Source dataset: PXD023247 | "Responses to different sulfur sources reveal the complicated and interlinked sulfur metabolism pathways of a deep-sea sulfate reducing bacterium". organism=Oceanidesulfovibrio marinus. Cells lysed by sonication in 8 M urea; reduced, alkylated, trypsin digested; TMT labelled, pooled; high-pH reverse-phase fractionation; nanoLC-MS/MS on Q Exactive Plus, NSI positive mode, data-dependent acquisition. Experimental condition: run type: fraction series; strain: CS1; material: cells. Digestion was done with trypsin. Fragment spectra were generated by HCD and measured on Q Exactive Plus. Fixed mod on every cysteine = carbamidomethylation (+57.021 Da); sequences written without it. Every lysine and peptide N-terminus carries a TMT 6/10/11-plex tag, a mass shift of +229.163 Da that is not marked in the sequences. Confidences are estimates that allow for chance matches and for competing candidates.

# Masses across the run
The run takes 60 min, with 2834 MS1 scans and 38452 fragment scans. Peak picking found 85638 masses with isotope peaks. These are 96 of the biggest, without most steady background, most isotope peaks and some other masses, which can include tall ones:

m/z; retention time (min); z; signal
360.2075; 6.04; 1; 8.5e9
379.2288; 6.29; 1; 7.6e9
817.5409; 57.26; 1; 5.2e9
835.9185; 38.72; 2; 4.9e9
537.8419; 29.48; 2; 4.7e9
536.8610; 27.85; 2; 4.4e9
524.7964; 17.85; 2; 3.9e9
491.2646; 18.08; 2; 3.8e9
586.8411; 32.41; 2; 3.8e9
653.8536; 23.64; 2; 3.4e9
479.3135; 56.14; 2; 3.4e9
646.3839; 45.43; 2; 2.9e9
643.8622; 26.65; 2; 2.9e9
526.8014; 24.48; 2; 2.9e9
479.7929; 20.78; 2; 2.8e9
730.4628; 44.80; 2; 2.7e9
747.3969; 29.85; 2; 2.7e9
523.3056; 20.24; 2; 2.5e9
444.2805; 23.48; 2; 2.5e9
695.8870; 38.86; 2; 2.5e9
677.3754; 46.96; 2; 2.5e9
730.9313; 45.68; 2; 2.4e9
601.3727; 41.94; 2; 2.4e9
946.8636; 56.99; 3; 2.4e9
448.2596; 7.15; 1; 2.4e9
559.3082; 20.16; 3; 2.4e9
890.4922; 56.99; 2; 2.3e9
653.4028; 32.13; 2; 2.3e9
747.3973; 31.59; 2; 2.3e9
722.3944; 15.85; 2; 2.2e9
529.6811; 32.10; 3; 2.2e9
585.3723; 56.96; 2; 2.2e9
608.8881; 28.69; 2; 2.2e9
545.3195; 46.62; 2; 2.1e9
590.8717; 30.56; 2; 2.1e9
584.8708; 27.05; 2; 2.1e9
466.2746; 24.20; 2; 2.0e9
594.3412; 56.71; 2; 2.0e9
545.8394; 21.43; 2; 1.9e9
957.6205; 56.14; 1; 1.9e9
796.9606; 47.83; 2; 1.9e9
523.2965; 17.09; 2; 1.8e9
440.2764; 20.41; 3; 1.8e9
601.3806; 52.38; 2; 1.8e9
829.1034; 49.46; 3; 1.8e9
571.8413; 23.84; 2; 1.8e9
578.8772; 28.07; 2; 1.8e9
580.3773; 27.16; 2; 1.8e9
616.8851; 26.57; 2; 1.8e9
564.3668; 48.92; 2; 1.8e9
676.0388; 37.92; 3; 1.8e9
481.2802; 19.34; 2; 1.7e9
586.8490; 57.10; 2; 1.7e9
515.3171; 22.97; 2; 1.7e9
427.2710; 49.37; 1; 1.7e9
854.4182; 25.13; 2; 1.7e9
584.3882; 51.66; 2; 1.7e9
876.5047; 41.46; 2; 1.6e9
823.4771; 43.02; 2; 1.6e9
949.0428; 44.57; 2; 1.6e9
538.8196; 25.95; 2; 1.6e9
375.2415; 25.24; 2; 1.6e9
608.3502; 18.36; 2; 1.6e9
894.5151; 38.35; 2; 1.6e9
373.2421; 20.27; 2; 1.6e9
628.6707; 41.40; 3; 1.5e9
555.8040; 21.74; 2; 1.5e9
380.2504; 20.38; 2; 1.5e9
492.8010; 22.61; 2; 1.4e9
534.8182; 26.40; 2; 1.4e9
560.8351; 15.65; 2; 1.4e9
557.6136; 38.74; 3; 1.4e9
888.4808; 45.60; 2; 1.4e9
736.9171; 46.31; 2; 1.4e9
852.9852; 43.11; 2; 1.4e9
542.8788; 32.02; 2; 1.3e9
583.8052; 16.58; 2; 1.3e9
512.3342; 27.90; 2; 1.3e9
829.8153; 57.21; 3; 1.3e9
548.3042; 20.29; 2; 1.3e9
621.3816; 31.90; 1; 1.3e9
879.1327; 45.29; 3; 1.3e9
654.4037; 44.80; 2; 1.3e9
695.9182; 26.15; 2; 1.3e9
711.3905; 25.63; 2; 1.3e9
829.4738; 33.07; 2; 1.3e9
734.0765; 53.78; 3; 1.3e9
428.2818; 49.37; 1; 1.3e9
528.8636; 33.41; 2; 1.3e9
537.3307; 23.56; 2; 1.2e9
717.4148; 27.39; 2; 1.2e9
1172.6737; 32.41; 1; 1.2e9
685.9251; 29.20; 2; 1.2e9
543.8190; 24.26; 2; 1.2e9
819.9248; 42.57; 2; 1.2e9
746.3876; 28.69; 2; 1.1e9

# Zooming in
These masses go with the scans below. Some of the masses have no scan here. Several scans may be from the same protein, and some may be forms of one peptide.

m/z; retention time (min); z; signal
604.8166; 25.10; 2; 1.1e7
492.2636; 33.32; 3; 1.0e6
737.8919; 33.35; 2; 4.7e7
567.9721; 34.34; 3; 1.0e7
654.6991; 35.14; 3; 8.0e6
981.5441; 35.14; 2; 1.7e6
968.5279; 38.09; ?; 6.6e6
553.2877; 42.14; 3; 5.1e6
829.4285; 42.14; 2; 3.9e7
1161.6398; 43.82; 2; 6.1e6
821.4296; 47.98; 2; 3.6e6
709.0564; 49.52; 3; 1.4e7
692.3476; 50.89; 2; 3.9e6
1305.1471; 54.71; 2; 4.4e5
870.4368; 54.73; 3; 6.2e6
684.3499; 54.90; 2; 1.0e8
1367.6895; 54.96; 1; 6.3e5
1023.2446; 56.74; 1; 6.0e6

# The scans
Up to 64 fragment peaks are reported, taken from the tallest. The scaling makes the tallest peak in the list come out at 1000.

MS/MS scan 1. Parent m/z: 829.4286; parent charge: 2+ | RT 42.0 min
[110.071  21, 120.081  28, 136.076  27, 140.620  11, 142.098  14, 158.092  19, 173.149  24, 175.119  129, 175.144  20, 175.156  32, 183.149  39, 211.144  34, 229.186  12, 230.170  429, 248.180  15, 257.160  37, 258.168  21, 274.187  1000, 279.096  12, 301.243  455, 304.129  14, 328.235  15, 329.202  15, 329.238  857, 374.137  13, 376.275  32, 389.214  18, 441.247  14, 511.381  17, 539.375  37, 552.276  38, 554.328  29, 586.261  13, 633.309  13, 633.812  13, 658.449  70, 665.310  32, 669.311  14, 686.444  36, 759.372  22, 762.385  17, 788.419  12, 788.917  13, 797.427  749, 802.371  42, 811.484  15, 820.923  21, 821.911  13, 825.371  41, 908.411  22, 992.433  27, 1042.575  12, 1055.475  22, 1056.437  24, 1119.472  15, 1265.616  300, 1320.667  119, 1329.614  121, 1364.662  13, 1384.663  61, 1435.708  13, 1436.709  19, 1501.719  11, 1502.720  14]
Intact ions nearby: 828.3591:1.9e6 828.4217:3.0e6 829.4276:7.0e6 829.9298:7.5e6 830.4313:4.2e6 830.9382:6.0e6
Peptide call: VPLFM[Oxidation]GSEYDVR - almost certain, 99%
From: Fructose-1,6-bisphosphatase class 1 (fbp, A0A6P1ZK35)
Peak assignments: 120.081 F immonium, 136.076 Y immonium, 158.092 y1-NH3+, 175.119 y1+, 183.149 int. PL-CO, 211.144 int. PL, 230.170 cleaved tag, 257.160 y2-NH3+, 274.187 y2+, 279.096 int. YD, 301.243 a1+, 329.238 b1+, 389.214 y3+, 511.381 a3+, 539.375 b3+, 552.276 y4+, 633.309 y11-CH4SO++, 633.812 y11-CH4SO++ 13C, 658.449 a4+, 665.310 y11++, 686.444 b4+, 797.427 precursor-CH4SO++, 825.371 y7+, 908.411 y8-CH4SO+, 1042.575 b8-CH4SO+, 1055.475 y9-CH4SO+, 1119.472 y9+, 1265.616 y11-CH4SO+, 1320.667 b10-CH4SO+, 1329.614 y11+, 1384.663 b10+

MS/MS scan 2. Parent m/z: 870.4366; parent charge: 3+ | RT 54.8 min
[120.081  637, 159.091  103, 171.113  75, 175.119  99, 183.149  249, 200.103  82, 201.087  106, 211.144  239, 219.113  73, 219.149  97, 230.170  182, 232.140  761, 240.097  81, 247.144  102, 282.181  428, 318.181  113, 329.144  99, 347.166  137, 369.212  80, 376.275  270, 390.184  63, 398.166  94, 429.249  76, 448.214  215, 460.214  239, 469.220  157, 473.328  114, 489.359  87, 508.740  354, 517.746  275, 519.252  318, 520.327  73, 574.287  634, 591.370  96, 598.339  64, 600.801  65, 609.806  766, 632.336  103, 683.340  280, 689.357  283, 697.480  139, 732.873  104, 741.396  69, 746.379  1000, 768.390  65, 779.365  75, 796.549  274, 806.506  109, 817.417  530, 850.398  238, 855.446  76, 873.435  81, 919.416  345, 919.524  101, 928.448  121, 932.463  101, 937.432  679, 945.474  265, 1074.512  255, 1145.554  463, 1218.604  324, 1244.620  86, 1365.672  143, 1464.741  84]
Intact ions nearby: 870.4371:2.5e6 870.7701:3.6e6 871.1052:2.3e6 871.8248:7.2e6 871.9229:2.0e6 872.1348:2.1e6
Peptide call: LM[Oxidation]CEASPLAFVAEQAGGLATDGR - almost certain, 99%
From: Fructose-1,6-bisphosphatase class 1 (fbp, A0A6P1ZK35)
Peak assignments: 120.081 F immonium, 171.113 int. VA, 175.119 y1+, 183.149 int. PL-CO, 200.103 int. QA, 201.087 int. EA, 211.144 int. PL, 219.113 int. AF, 219.149 int. FV-CO, 230.170 cleaved tag, 232.140 y2+, 247.144 int. FV, 282.181 int. PLA, 318.181 int. AFV, 329.144 int. AEQ, 347.166 y3+, 369.212 int. ASPL, 429.249 int. PLAF, 448.214 y4+, 519.252 y5+, 632.336 y6+, 689.357 y7+, 746.379 y8+, 779.365 b4+, 817.417 y9+, 850.398 b5+, 873.435 b6-CH4SO+, 919.416 b6-H2O+, 928.448 y10-NH3+, 937.432 b6+, 945.474 y10+, 1074.512 y11+, 1145.554 y12+, 1218.604 b9+, 1244.620 y13+, 1365.672 b10+, 1464.741 b11+

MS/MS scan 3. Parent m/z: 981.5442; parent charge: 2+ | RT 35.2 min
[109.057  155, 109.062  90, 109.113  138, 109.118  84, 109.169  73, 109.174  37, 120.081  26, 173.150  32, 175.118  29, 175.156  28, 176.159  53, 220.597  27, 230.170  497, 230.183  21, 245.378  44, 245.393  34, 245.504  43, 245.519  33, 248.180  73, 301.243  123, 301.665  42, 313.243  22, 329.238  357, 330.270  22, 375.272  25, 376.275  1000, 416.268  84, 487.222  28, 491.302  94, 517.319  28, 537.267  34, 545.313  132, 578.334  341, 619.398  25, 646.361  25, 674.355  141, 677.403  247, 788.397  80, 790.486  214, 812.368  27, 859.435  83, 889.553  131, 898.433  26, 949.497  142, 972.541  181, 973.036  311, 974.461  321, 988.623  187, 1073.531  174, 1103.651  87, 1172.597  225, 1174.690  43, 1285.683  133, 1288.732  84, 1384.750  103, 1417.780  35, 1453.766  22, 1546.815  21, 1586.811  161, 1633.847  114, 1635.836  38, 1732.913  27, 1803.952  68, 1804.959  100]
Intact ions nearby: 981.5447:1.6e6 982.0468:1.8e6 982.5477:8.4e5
Peptide call: VSEENADVVIVSDK - almost certain, 99%
From: Fructose-1,6-bisphosphatase class 1 (fbp, A0A6P1ZK35)
Peak assignments: 230.170 cleaved tag, 301.243 a1+, 329.238 b1+, 376.275 y1+, 416.268 b2+, 491.302 y2+, 517.319 a3+, 545.313 b3+, 578.334 y3+, 646.361 a4+, 674.355 b4+, 677.403 y4+, 788.397 b5+, 790.486 y5+, 859.435 b6+, 889.553 y6+, 972.541 precursor-H2O++, 973.036 precursor-NH3++, 974.461 b7+, 988.623 y7+, 1073.531 b8+, 1103.651 y8+, 1172.597 b9+, 1174.690 y9+, 1285.683 b10+, 1288.732 y10+, 1384.750 b11+, 1417.780 y11+, 1453.766 b12-H2O+, 1546.815 y12+, 1586.811 b13+, 1633.847 y13+

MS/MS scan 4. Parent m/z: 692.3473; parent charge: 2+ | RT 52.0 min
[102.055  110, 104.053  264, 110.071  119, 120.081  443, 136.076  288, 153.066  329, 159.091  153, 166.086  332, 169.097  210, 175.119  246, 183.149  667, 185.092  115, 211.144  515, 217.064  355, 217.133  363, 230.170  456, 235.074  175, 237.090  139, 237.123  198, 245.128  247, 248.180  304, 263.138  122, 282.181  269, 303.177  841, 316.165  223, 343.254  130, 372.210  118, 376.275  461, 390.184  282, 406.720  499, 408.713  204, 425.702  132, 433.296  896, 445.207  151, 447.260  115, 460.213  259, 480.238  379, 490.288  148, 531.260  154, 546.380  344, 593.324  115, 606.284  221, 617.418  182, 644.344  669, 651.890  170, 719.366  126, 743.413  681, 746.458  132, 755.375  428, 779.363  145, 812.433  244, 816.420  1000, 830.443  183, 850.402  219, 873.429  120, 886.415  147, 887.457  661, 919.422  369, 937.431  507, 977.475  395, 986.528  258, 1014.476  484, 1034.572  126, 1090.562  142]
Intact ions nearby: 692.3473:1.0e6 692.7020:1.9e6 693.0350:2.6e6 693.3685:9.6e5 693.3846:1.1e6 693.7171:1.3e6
Against scan 2, this peptide measures about 1225.61 Da lighter. The peaks in common include scan 2's b4+, b5+ and b6+.
Peptide call: LM[Oxidation]CEASPLAF - highly likely, 90%
From: Fructose-1,6-bisphosphatase class 1 (fbp, A0A6P1ZK35)
Peak assignments: 102.055 E immonium, 104.053 M immonium, 120.081 F immonium, 166.086 y1+, 230.170 cleaved tag, 237.123 y2+, 343.254 b1+, 447.260 y4+, 490.288 b2+, 779.363 b4+, 850.402 b5+, 873.429 b6-CH4SO+, 919.422 b6-H2O+, 937.431 b6+

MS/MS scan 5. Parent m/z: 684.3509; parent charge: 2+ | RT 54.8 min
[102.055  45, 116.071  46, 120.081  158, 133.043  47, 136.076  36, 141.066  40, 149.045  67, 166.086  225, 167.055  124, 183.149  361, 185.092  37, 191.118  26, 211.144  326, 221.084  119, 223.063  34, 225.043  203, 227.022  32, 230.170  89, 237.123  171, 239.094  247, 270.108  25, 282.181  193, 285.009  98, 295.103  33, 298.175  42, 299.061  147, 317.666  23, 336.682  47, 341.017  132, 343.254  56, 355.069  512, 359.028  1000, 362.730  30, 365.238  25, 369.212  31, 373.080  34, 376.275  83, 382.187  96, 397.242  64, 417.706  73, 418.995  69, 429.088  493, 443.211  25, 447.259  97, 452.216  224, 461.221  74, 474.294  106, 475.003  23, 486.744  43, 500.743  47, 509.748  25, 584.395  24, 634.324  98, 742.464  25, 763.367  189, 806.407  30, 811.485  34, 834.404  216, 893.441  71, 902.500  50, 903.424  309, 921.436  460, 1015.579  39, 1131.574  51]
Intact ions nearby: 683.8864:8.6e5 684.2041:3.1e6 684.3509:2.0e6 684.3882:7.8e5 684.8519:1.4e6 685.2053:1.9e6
Against scan 4, the neutral mass is about 15.99 Da lighter. Shared peaks include scan 4's b1+, y1+, y2+ and y4+. Moved by the same mass: that scan's b2+ to 474.294, b4+ to 763.367, b5+ to 834.404, b6+ to 921.436.
Peptide call: LMCEASPLAF - almost certain, 99%
From: Fructose-1,6-bisphosphatase class 1 (fbp, A0A6P1ZK35)
Peak assignments: 102.055 E immonium, 120.081 F immonium, 133.043 C(cam) immonium, 166.086 y1+, 230.170 cleaved tag, 237.123 y2+, 282.181 int. PLA, 298.175 int. SPL, 343.254 b1+, 369.212 int. ASPL, 447.259 y4+, 474.294 b2+, 634.324 b3+, 763.367 b4+, 806.407 a5+, 834.404 b5+, 893.441 a6+, 903.424 b6-H2O+, 921.436 b6+, 1131.574 b8+

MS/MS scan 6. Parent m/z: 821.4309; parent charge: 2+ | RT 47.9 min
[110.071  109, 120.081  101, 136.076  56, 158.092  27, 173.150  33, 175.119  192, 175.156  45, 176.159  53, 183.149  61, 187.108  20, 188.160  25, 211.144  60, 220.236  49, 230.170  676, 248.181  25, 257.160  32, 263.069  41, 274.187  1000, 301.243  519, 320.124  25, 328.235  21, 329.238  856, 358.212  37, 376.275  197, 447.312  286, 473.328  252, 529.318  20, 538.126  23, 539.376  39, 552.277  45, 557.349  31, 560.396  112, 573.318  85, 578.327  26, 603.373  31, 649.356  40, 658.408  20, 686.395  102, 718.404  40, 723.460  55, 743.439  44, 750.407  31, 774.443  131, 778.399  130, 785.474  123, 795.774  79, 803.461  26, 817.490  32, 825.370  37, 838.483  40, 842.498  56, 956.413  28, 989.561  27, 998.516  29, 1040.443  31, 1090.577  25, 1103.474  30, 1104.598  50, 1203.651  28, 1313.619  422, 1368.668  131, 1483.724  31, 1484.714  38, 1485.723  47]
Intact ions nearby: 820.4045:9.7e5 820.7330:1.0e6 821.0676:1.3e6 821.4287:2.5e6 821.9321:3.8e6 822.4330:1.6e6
Compared with scan 1, the neutral mass is about 16.00 Da lighter. Recurring here: that scan's b1+, b3+, y1+, y2+, y4+ and y7+. Moved by the same mass: that scan's b10+ to 1368.668, y9+ to 1103.474, y11+ to 1313.619.
Peptide call: VPLFMGSEYDVR - almost certain, 99%
From: Fructose-1,6-bisphosphatase class 1 (fbp, A0A6P1ZK35)
Peak assignments: 120.081 F immonium, 136.076 Y immonium, 158.092 y1-NH3+, 175.119 y1+, 183.149 int. PL-CO, 211.144 int. PL, 230.170 cleaved tag, 257.160 y2-NH3+, 274.187 y2+, 301.243 a1+, 329.238 b1+, 358.212 int. PLF, 539.376 b3+, 552.277 y4+, 817.490 b5+, 825.370 y7+, 956.413 y8+, 1090.577 b8+, 1103.474 y9+, 1313.619 y11+, 1368.668 b10+

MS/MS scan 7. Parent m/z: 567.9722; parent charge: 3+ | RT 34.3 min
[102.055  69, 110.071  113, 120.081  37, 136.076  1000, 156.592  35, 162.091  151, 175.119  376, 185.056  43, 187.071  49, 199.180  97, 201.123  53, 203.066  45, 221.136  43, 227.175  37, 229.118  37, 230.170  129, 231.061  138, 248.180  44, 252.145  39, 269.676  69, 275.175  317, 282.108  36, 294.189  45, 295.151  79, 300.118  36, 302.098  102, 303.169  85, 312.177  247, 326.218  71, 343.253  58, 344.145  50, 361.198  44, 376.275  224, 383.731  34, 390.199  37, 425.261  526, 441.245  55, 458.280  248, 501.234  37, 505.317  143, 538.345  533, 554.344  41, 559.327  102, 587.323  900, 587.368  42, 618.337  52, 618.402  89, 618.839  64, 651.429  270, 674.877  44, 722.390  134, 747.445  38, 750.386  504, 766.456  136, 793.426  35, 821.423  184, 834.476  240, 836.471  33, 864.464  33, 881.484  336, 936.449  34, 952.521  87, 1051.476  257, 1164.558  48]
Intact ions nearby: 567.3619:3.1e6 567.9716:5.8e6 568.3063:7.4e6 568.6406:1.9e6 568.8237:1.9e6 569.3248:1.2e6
Peptide call: LDEYAN[Deamidated]DIIIHR - almost certain, 99%
From: Fructose-1,6-bisphosphatase class 1 (fbp, A0A6P1ZK35)
Peak assignments: 102.055 E immonium, 110.071 H immonium, 136.076 Y immonium, 156.592 y2++, 175.119 y1+, 187.071 int. AN[Deamidated], 199.180 int. II-CO, 201.123 int. DI-CO, 203.066 int. N[Deamidated]D-CO, 227.175 int. II, 229.118 int. DI, 230.170 cleaved tag, 231.061 int. N[Deamidated]D, 269.676 y4++, 295.151 y2-NH3+, 302.098 int. AN[Deamidated]D, 312.177 y2+, 326.218 y5++, 343.253 b1+, 344.145 int. N[Deamidated]DI, 383.731 y6++, 425.261 y3+, 441.245 y7++, 458.280 b2+, 538.345 y4+, 559.327 a3+, 587.323 b3+, 651.429 y5+, 722.390 a4+, 750.386 b4+, 766.456 y6+, 793.426 a5+, 821.423 b5+, 864.464 y7-NH3+, 881.484 y7+, 936.449 b6+, 952.521 y8+, 1051.476 b7+, 1164.558 b8+

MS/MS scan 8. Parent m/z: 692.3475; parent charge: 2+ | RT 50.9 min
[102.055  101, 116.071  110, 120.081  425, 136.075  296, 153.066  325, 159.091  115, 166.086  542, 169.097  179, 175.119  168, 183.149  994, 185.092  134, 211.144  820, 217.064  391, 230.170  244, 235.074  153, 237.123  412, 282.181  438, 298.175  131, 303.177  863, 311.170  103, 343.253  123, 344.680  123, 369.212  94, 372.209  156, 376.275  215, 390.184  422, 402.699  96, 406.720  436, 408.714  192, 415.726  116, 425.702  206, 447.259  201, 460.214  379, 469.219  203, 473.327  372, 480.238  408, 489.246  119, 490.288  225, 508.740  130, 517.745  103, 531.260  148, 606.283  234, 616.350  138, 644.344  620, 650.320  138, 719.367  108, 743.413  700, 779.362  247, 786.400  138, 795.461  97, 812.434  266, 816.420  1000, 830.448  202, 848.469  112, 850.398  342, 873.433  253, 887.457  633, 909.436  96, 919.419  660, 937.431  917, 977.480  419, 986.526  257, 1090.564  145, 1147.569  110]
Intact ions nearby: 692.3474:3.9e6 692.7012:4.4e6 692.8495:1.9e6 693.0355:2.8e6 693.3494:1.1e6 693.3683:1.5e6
Same precursor as scan 4. The peaks in common include that scan's b1+, b2+, b4+, b5+, b6+, y1+, y2+ and y4+.
Peptide call: LM[Oxidation]CEASPLAF - almost certain, 99%
From: Fructose-1,6-bisphosphatase class 1 (fbp, A0A6P1ZK35)
Peak assignments: 102.055 E immonium, 120.081 F immonium, 166.086 y1+, 230.170 cleaved tag, 237.123 y2+, 282.181 int. PLA, 298.175 int. SPL, 343.253 b1+, 369.212 int. ASPL, 447.259 y4+, 490.288 b2+, 650.320 b3+, 779.362 b4+, 786.400 b5-CH4SO+, 850.398 b5+, 873.433 b6-CH4SO+, 909.436 a6+, 919.419 b6-H2O+, 937.431 b6+, 1147.569 b8+

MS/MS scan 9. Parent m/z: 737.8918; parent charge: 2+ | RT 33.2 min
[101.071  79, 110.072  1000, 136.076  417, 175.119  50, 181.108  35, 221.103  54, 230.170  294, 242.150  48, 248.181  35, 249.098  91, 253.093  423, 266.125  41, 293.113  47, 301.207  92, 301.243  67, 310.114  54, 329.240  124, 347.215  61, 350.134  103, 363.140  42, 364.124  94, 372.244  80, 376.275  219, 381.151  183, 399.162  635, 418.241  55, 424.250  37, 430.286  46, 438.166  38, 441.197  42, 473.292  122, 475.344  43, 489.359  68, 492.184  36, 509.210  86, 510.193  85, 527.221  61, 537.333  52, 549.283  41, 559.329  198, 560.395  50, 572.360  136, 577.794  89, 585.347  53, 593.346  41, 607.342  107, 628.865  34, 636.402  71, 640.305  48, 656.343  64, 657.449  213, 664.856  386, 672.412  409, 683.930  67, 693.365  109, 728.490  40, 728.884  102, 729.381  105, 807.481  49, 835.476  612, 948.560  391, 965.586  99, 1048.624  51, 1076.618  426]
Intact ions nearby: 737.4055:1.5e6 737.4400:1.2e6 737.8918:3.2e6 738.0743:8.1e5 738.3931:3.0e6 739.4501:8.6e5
Peptide call: VTELYLQHDGA - almost certain, 99%
From: Fructose-1,6-bisphosphatase class 1 (fbp, A0A6P1ZK35)
Peak assignments: 101.071 Q immonium, 110.072 H immonium, 136.076 Y immonium, 230.170 cleaved tag, 242.150 int. LQ, 253.093 int. HD, 266.125 int. QH, 301.243 a1+, 310.114 int. HDG, 329.240 b1+, 381.151 y4-H2O+, 399.162 y4+, 430.286 b2+, 509.210 y5-H2O+, 510.193 y5-NH3+, 527.221 y5+, 559.329 b3+, 607.342 b8++, 640.305 y6+, 656.343 b9-NH3++, 664.856 b9++, 672.412 b4+, 693.365 b10++, 728.884 precursor-H2O++, 729.381 precursor-NH3++, 807.481 a5+, 835.476 b5+, 948.560 b6+, 1048.624 a7+, 1076.618 b7+
Looks chimeric with: GHLVGMTGDGVNDAPALK (3+, m/z 737.41): 376.275 y1+, 424.250 b2+, 489.359 y2+, 537.333 b3+, 560.395 y3+, 636.402 b4+, 657.449 y4+, 728.490 y5+

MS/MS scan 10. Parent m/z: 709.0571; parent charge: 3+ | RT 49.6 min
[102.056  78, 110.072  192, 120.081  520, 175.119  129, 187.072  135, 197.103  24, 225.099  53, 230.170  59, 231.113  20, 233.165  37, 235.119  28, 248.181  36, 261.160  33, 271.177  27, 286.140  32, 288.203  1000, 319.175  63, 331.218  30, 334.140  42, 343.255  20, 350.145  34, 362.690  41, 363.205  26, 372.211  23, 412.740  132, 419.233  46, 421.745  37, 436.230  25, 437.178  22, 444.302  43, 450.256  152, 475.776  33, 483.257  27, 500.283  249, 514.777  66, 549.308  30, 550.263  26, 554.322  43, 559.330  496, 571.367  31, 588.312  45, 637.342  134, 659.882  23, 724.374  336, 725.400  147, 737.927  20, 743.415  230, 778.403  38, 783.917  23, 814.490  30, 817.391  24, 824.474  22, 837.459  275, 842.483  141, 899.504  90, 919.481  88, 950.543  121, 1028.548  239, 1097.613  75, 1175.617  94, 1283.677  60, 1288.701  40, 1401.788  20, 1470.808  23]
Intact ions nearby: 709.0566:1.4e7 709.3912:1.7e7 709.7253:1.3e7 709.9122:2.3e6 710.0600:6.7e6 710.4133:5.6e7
Peptide call: TLDPSVGEFLLSHPDIR - almost certain, 99%
From: Fructose-1,6-bisphosphatase class 1 (fbp, A0A6P1ZK35)
Peak assignments: 102.056 E immonium, 110.072 H immonium, 120.081 F immonium, 175.119 y1+, 187.072 int. GE, 197.103 int. SH-CO, 225.099 int. SH, 230.170 cleaved tag, 233.165 int. FL-CO, 235.119 int. HP, 261.160 int. FL, 271.177 y2-NH3+, 286.140 int. VGE, 288.203 y2+, 319.175 y5++, 331.218 b1+, 334.140 int. GEF, 350.145 int. HPD, 362.690 y6++, 419.233 y7++, 437.178 int. SHPD, 444.302 b2+, 475.776 y8++, 483.257 y4-NH3+, 500.283 y4+, 549.308 y9++, 559.330 b3+, 637.342 y5+, 724.374 y6+, 725.400 b5-H2O+, 743.415 b5+, 783.917 y14++, 814.490 a6+, 824.474 b6-H2O+, 837.459 y7+, 842.483 b6+, 899.504 b7+, 919.481 b15++, 950.543 y8+, 1028.548 b8+, 1097.613 y9+, 1175.617 b9+, 1283.677 y11+, 1288.701 b10+, 1401.788 b11+, 1470.808 b12-H2O+

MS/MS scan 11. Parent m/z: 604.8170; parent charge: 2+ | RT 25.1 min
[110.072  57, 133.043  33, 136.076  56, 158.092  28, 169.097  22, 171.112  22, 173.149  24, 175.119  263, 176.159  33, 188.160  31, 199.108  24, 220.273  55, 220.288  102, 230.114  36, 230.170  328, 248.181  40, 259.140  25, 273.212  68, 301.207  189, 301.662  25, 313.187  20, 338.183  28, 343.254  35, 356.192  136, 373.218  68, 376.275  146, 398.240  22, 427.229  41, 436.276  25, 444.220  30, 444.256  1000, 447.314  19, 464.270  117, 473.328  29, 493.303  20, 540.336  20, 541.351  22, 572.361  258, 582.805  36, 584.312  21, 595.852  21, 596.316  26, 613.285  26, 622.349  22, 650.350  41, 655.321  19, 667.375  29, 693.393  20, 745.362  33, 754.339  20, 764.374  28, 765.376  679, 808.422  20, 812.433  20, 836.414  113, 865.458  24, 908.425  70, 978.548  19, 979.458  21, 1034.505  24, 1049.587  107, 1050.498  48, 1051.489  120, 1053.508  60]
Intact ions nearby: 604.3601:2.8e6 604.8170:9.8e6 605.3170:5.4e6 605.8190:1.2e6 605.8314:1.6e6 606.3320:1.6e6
Peptide call: AYWDAPTR - almost certain, 99%
From: Fructose-1,6-bisphosphatase class 1 (fbp, A0A6P1ZK35)
Peak assignments: 136.076 Y immonium, 158.092 y1-NH3+, 169.097 int. AP, 171.112 int. PT-CO, 175.119 y1+, 199.108 int. PT, 230.170 cleaved tag, 259.140 y2-NH3+, 273.212 a1+, 301.207 b1+, 356.192 y3-NH3+, 373.218 y3+, 427.229 y4-NH3+, 436.276 a2+, 444.256 y4+, 464.270 b2+, 622.349 a3+, 650.350 b3+, 745.362 y6+, 765.376 b4+, 808.422 a5+, 836.414 b5+, 908.425 y7+, 1034.505 b7+

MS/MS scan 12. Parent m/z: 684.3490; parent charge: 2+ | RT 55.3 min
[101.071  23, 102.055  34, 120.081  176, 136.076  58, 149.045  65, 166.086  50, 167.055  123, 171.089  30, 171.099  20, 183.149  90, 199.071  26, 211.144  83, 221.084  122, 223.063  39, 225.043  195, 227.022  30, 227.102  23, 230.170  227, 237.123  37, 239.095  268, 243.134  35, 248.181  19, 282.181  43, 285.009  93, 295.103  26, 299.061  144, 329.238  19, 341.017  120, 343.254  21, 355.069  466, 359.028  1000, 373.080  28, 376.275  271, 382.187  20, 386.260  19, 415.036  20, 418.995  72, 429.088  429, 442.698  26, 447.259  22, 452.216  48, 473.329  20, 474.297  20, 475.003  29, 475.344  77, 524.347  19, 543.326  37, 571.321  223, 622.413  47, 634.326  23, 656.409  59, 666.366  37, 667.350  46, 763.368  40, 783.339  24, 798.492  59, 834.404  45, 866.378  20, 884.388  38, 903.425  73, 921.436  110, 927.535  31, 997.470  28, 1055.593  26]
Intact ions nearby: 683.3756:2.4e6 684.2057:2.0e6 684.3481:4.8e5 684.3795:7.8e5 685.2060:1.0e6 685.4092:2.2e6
Same precursor as scan 5. The peaks in common include that scan's b2+, b3+, b4+, b5+, b6+, y1+, y2+ and y4+.
Peptide call: LMCEASPLAF - highly likely, 90%
From: Fructose-1,6-bisphosphatase class 1 (fbp, A0A6P1ZK35)
Peak assignments: 102.055 E immonium, 120.081 F immonium, 166.086 y1+, 230.170 cleaved tag, 237.123 y2+, 343.254 b1+, 447.259 y4+, 474.297 b2+, 634.326 b3+, 763.368 b4+, 834.404 b5+, 903.425 b6-H2O+, 921.436 b6+

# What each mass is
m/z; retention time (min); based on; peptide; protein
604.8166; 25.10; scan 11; AYWDAPTR; fbp
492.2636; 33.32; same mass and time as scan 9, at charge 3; VTELYLQHDGA; fbp
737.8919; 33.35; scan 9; VTELYLQHDGA; fbp
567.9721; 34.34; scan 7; LDEYAN[Deamidated]DIIIHR; fbp
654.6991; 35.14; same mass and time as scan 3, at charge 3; VSEENADVVIVSDK; fbp
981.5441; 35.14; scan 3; VSEENADVVIVSDK; fbp
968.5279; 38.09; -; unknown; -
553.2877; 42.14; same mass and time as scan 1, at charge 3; VPLFM[Oxidation]GSEYDVR; fbp
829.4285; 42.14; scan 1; VPLFM[Oxidation]GSEYDVR; fbp
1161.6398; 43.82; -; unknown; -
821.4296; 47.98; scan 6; VPLFMGSEYDVR; fbp
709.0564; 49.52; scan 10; TLDPSVGEFLLSHPDIR; fbp
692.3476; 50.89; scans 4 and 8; LM[Oxidation]CEASPLAF; fbp
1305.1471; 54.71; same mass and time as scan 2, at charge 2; LM[Oxidation]CEASPLAFVAEQAGGLATDGR; fbp
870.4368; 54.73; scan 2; LM[Oxidation]CEASPLAFVAEQAGGLATDGR; fbp
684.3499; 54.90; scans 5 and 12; LMCEASPLAF; fbp
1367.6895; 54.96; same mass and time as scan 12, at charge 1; LMCEASPLAF; fbp
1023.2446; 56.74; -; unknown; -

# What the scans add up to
- Scans 1, 2, 3, 4, 5, 6, 7, 8, 9, 10, 11 and 12: 8 peptides of Fructose-1,6-bisphosphatase class 1 (fbp, A0A6P1ZK35). These scans cover residues 70-81, 92-105, 185-201, 217-224, 281-303, 318-329 and 331-341 of its 341 residues.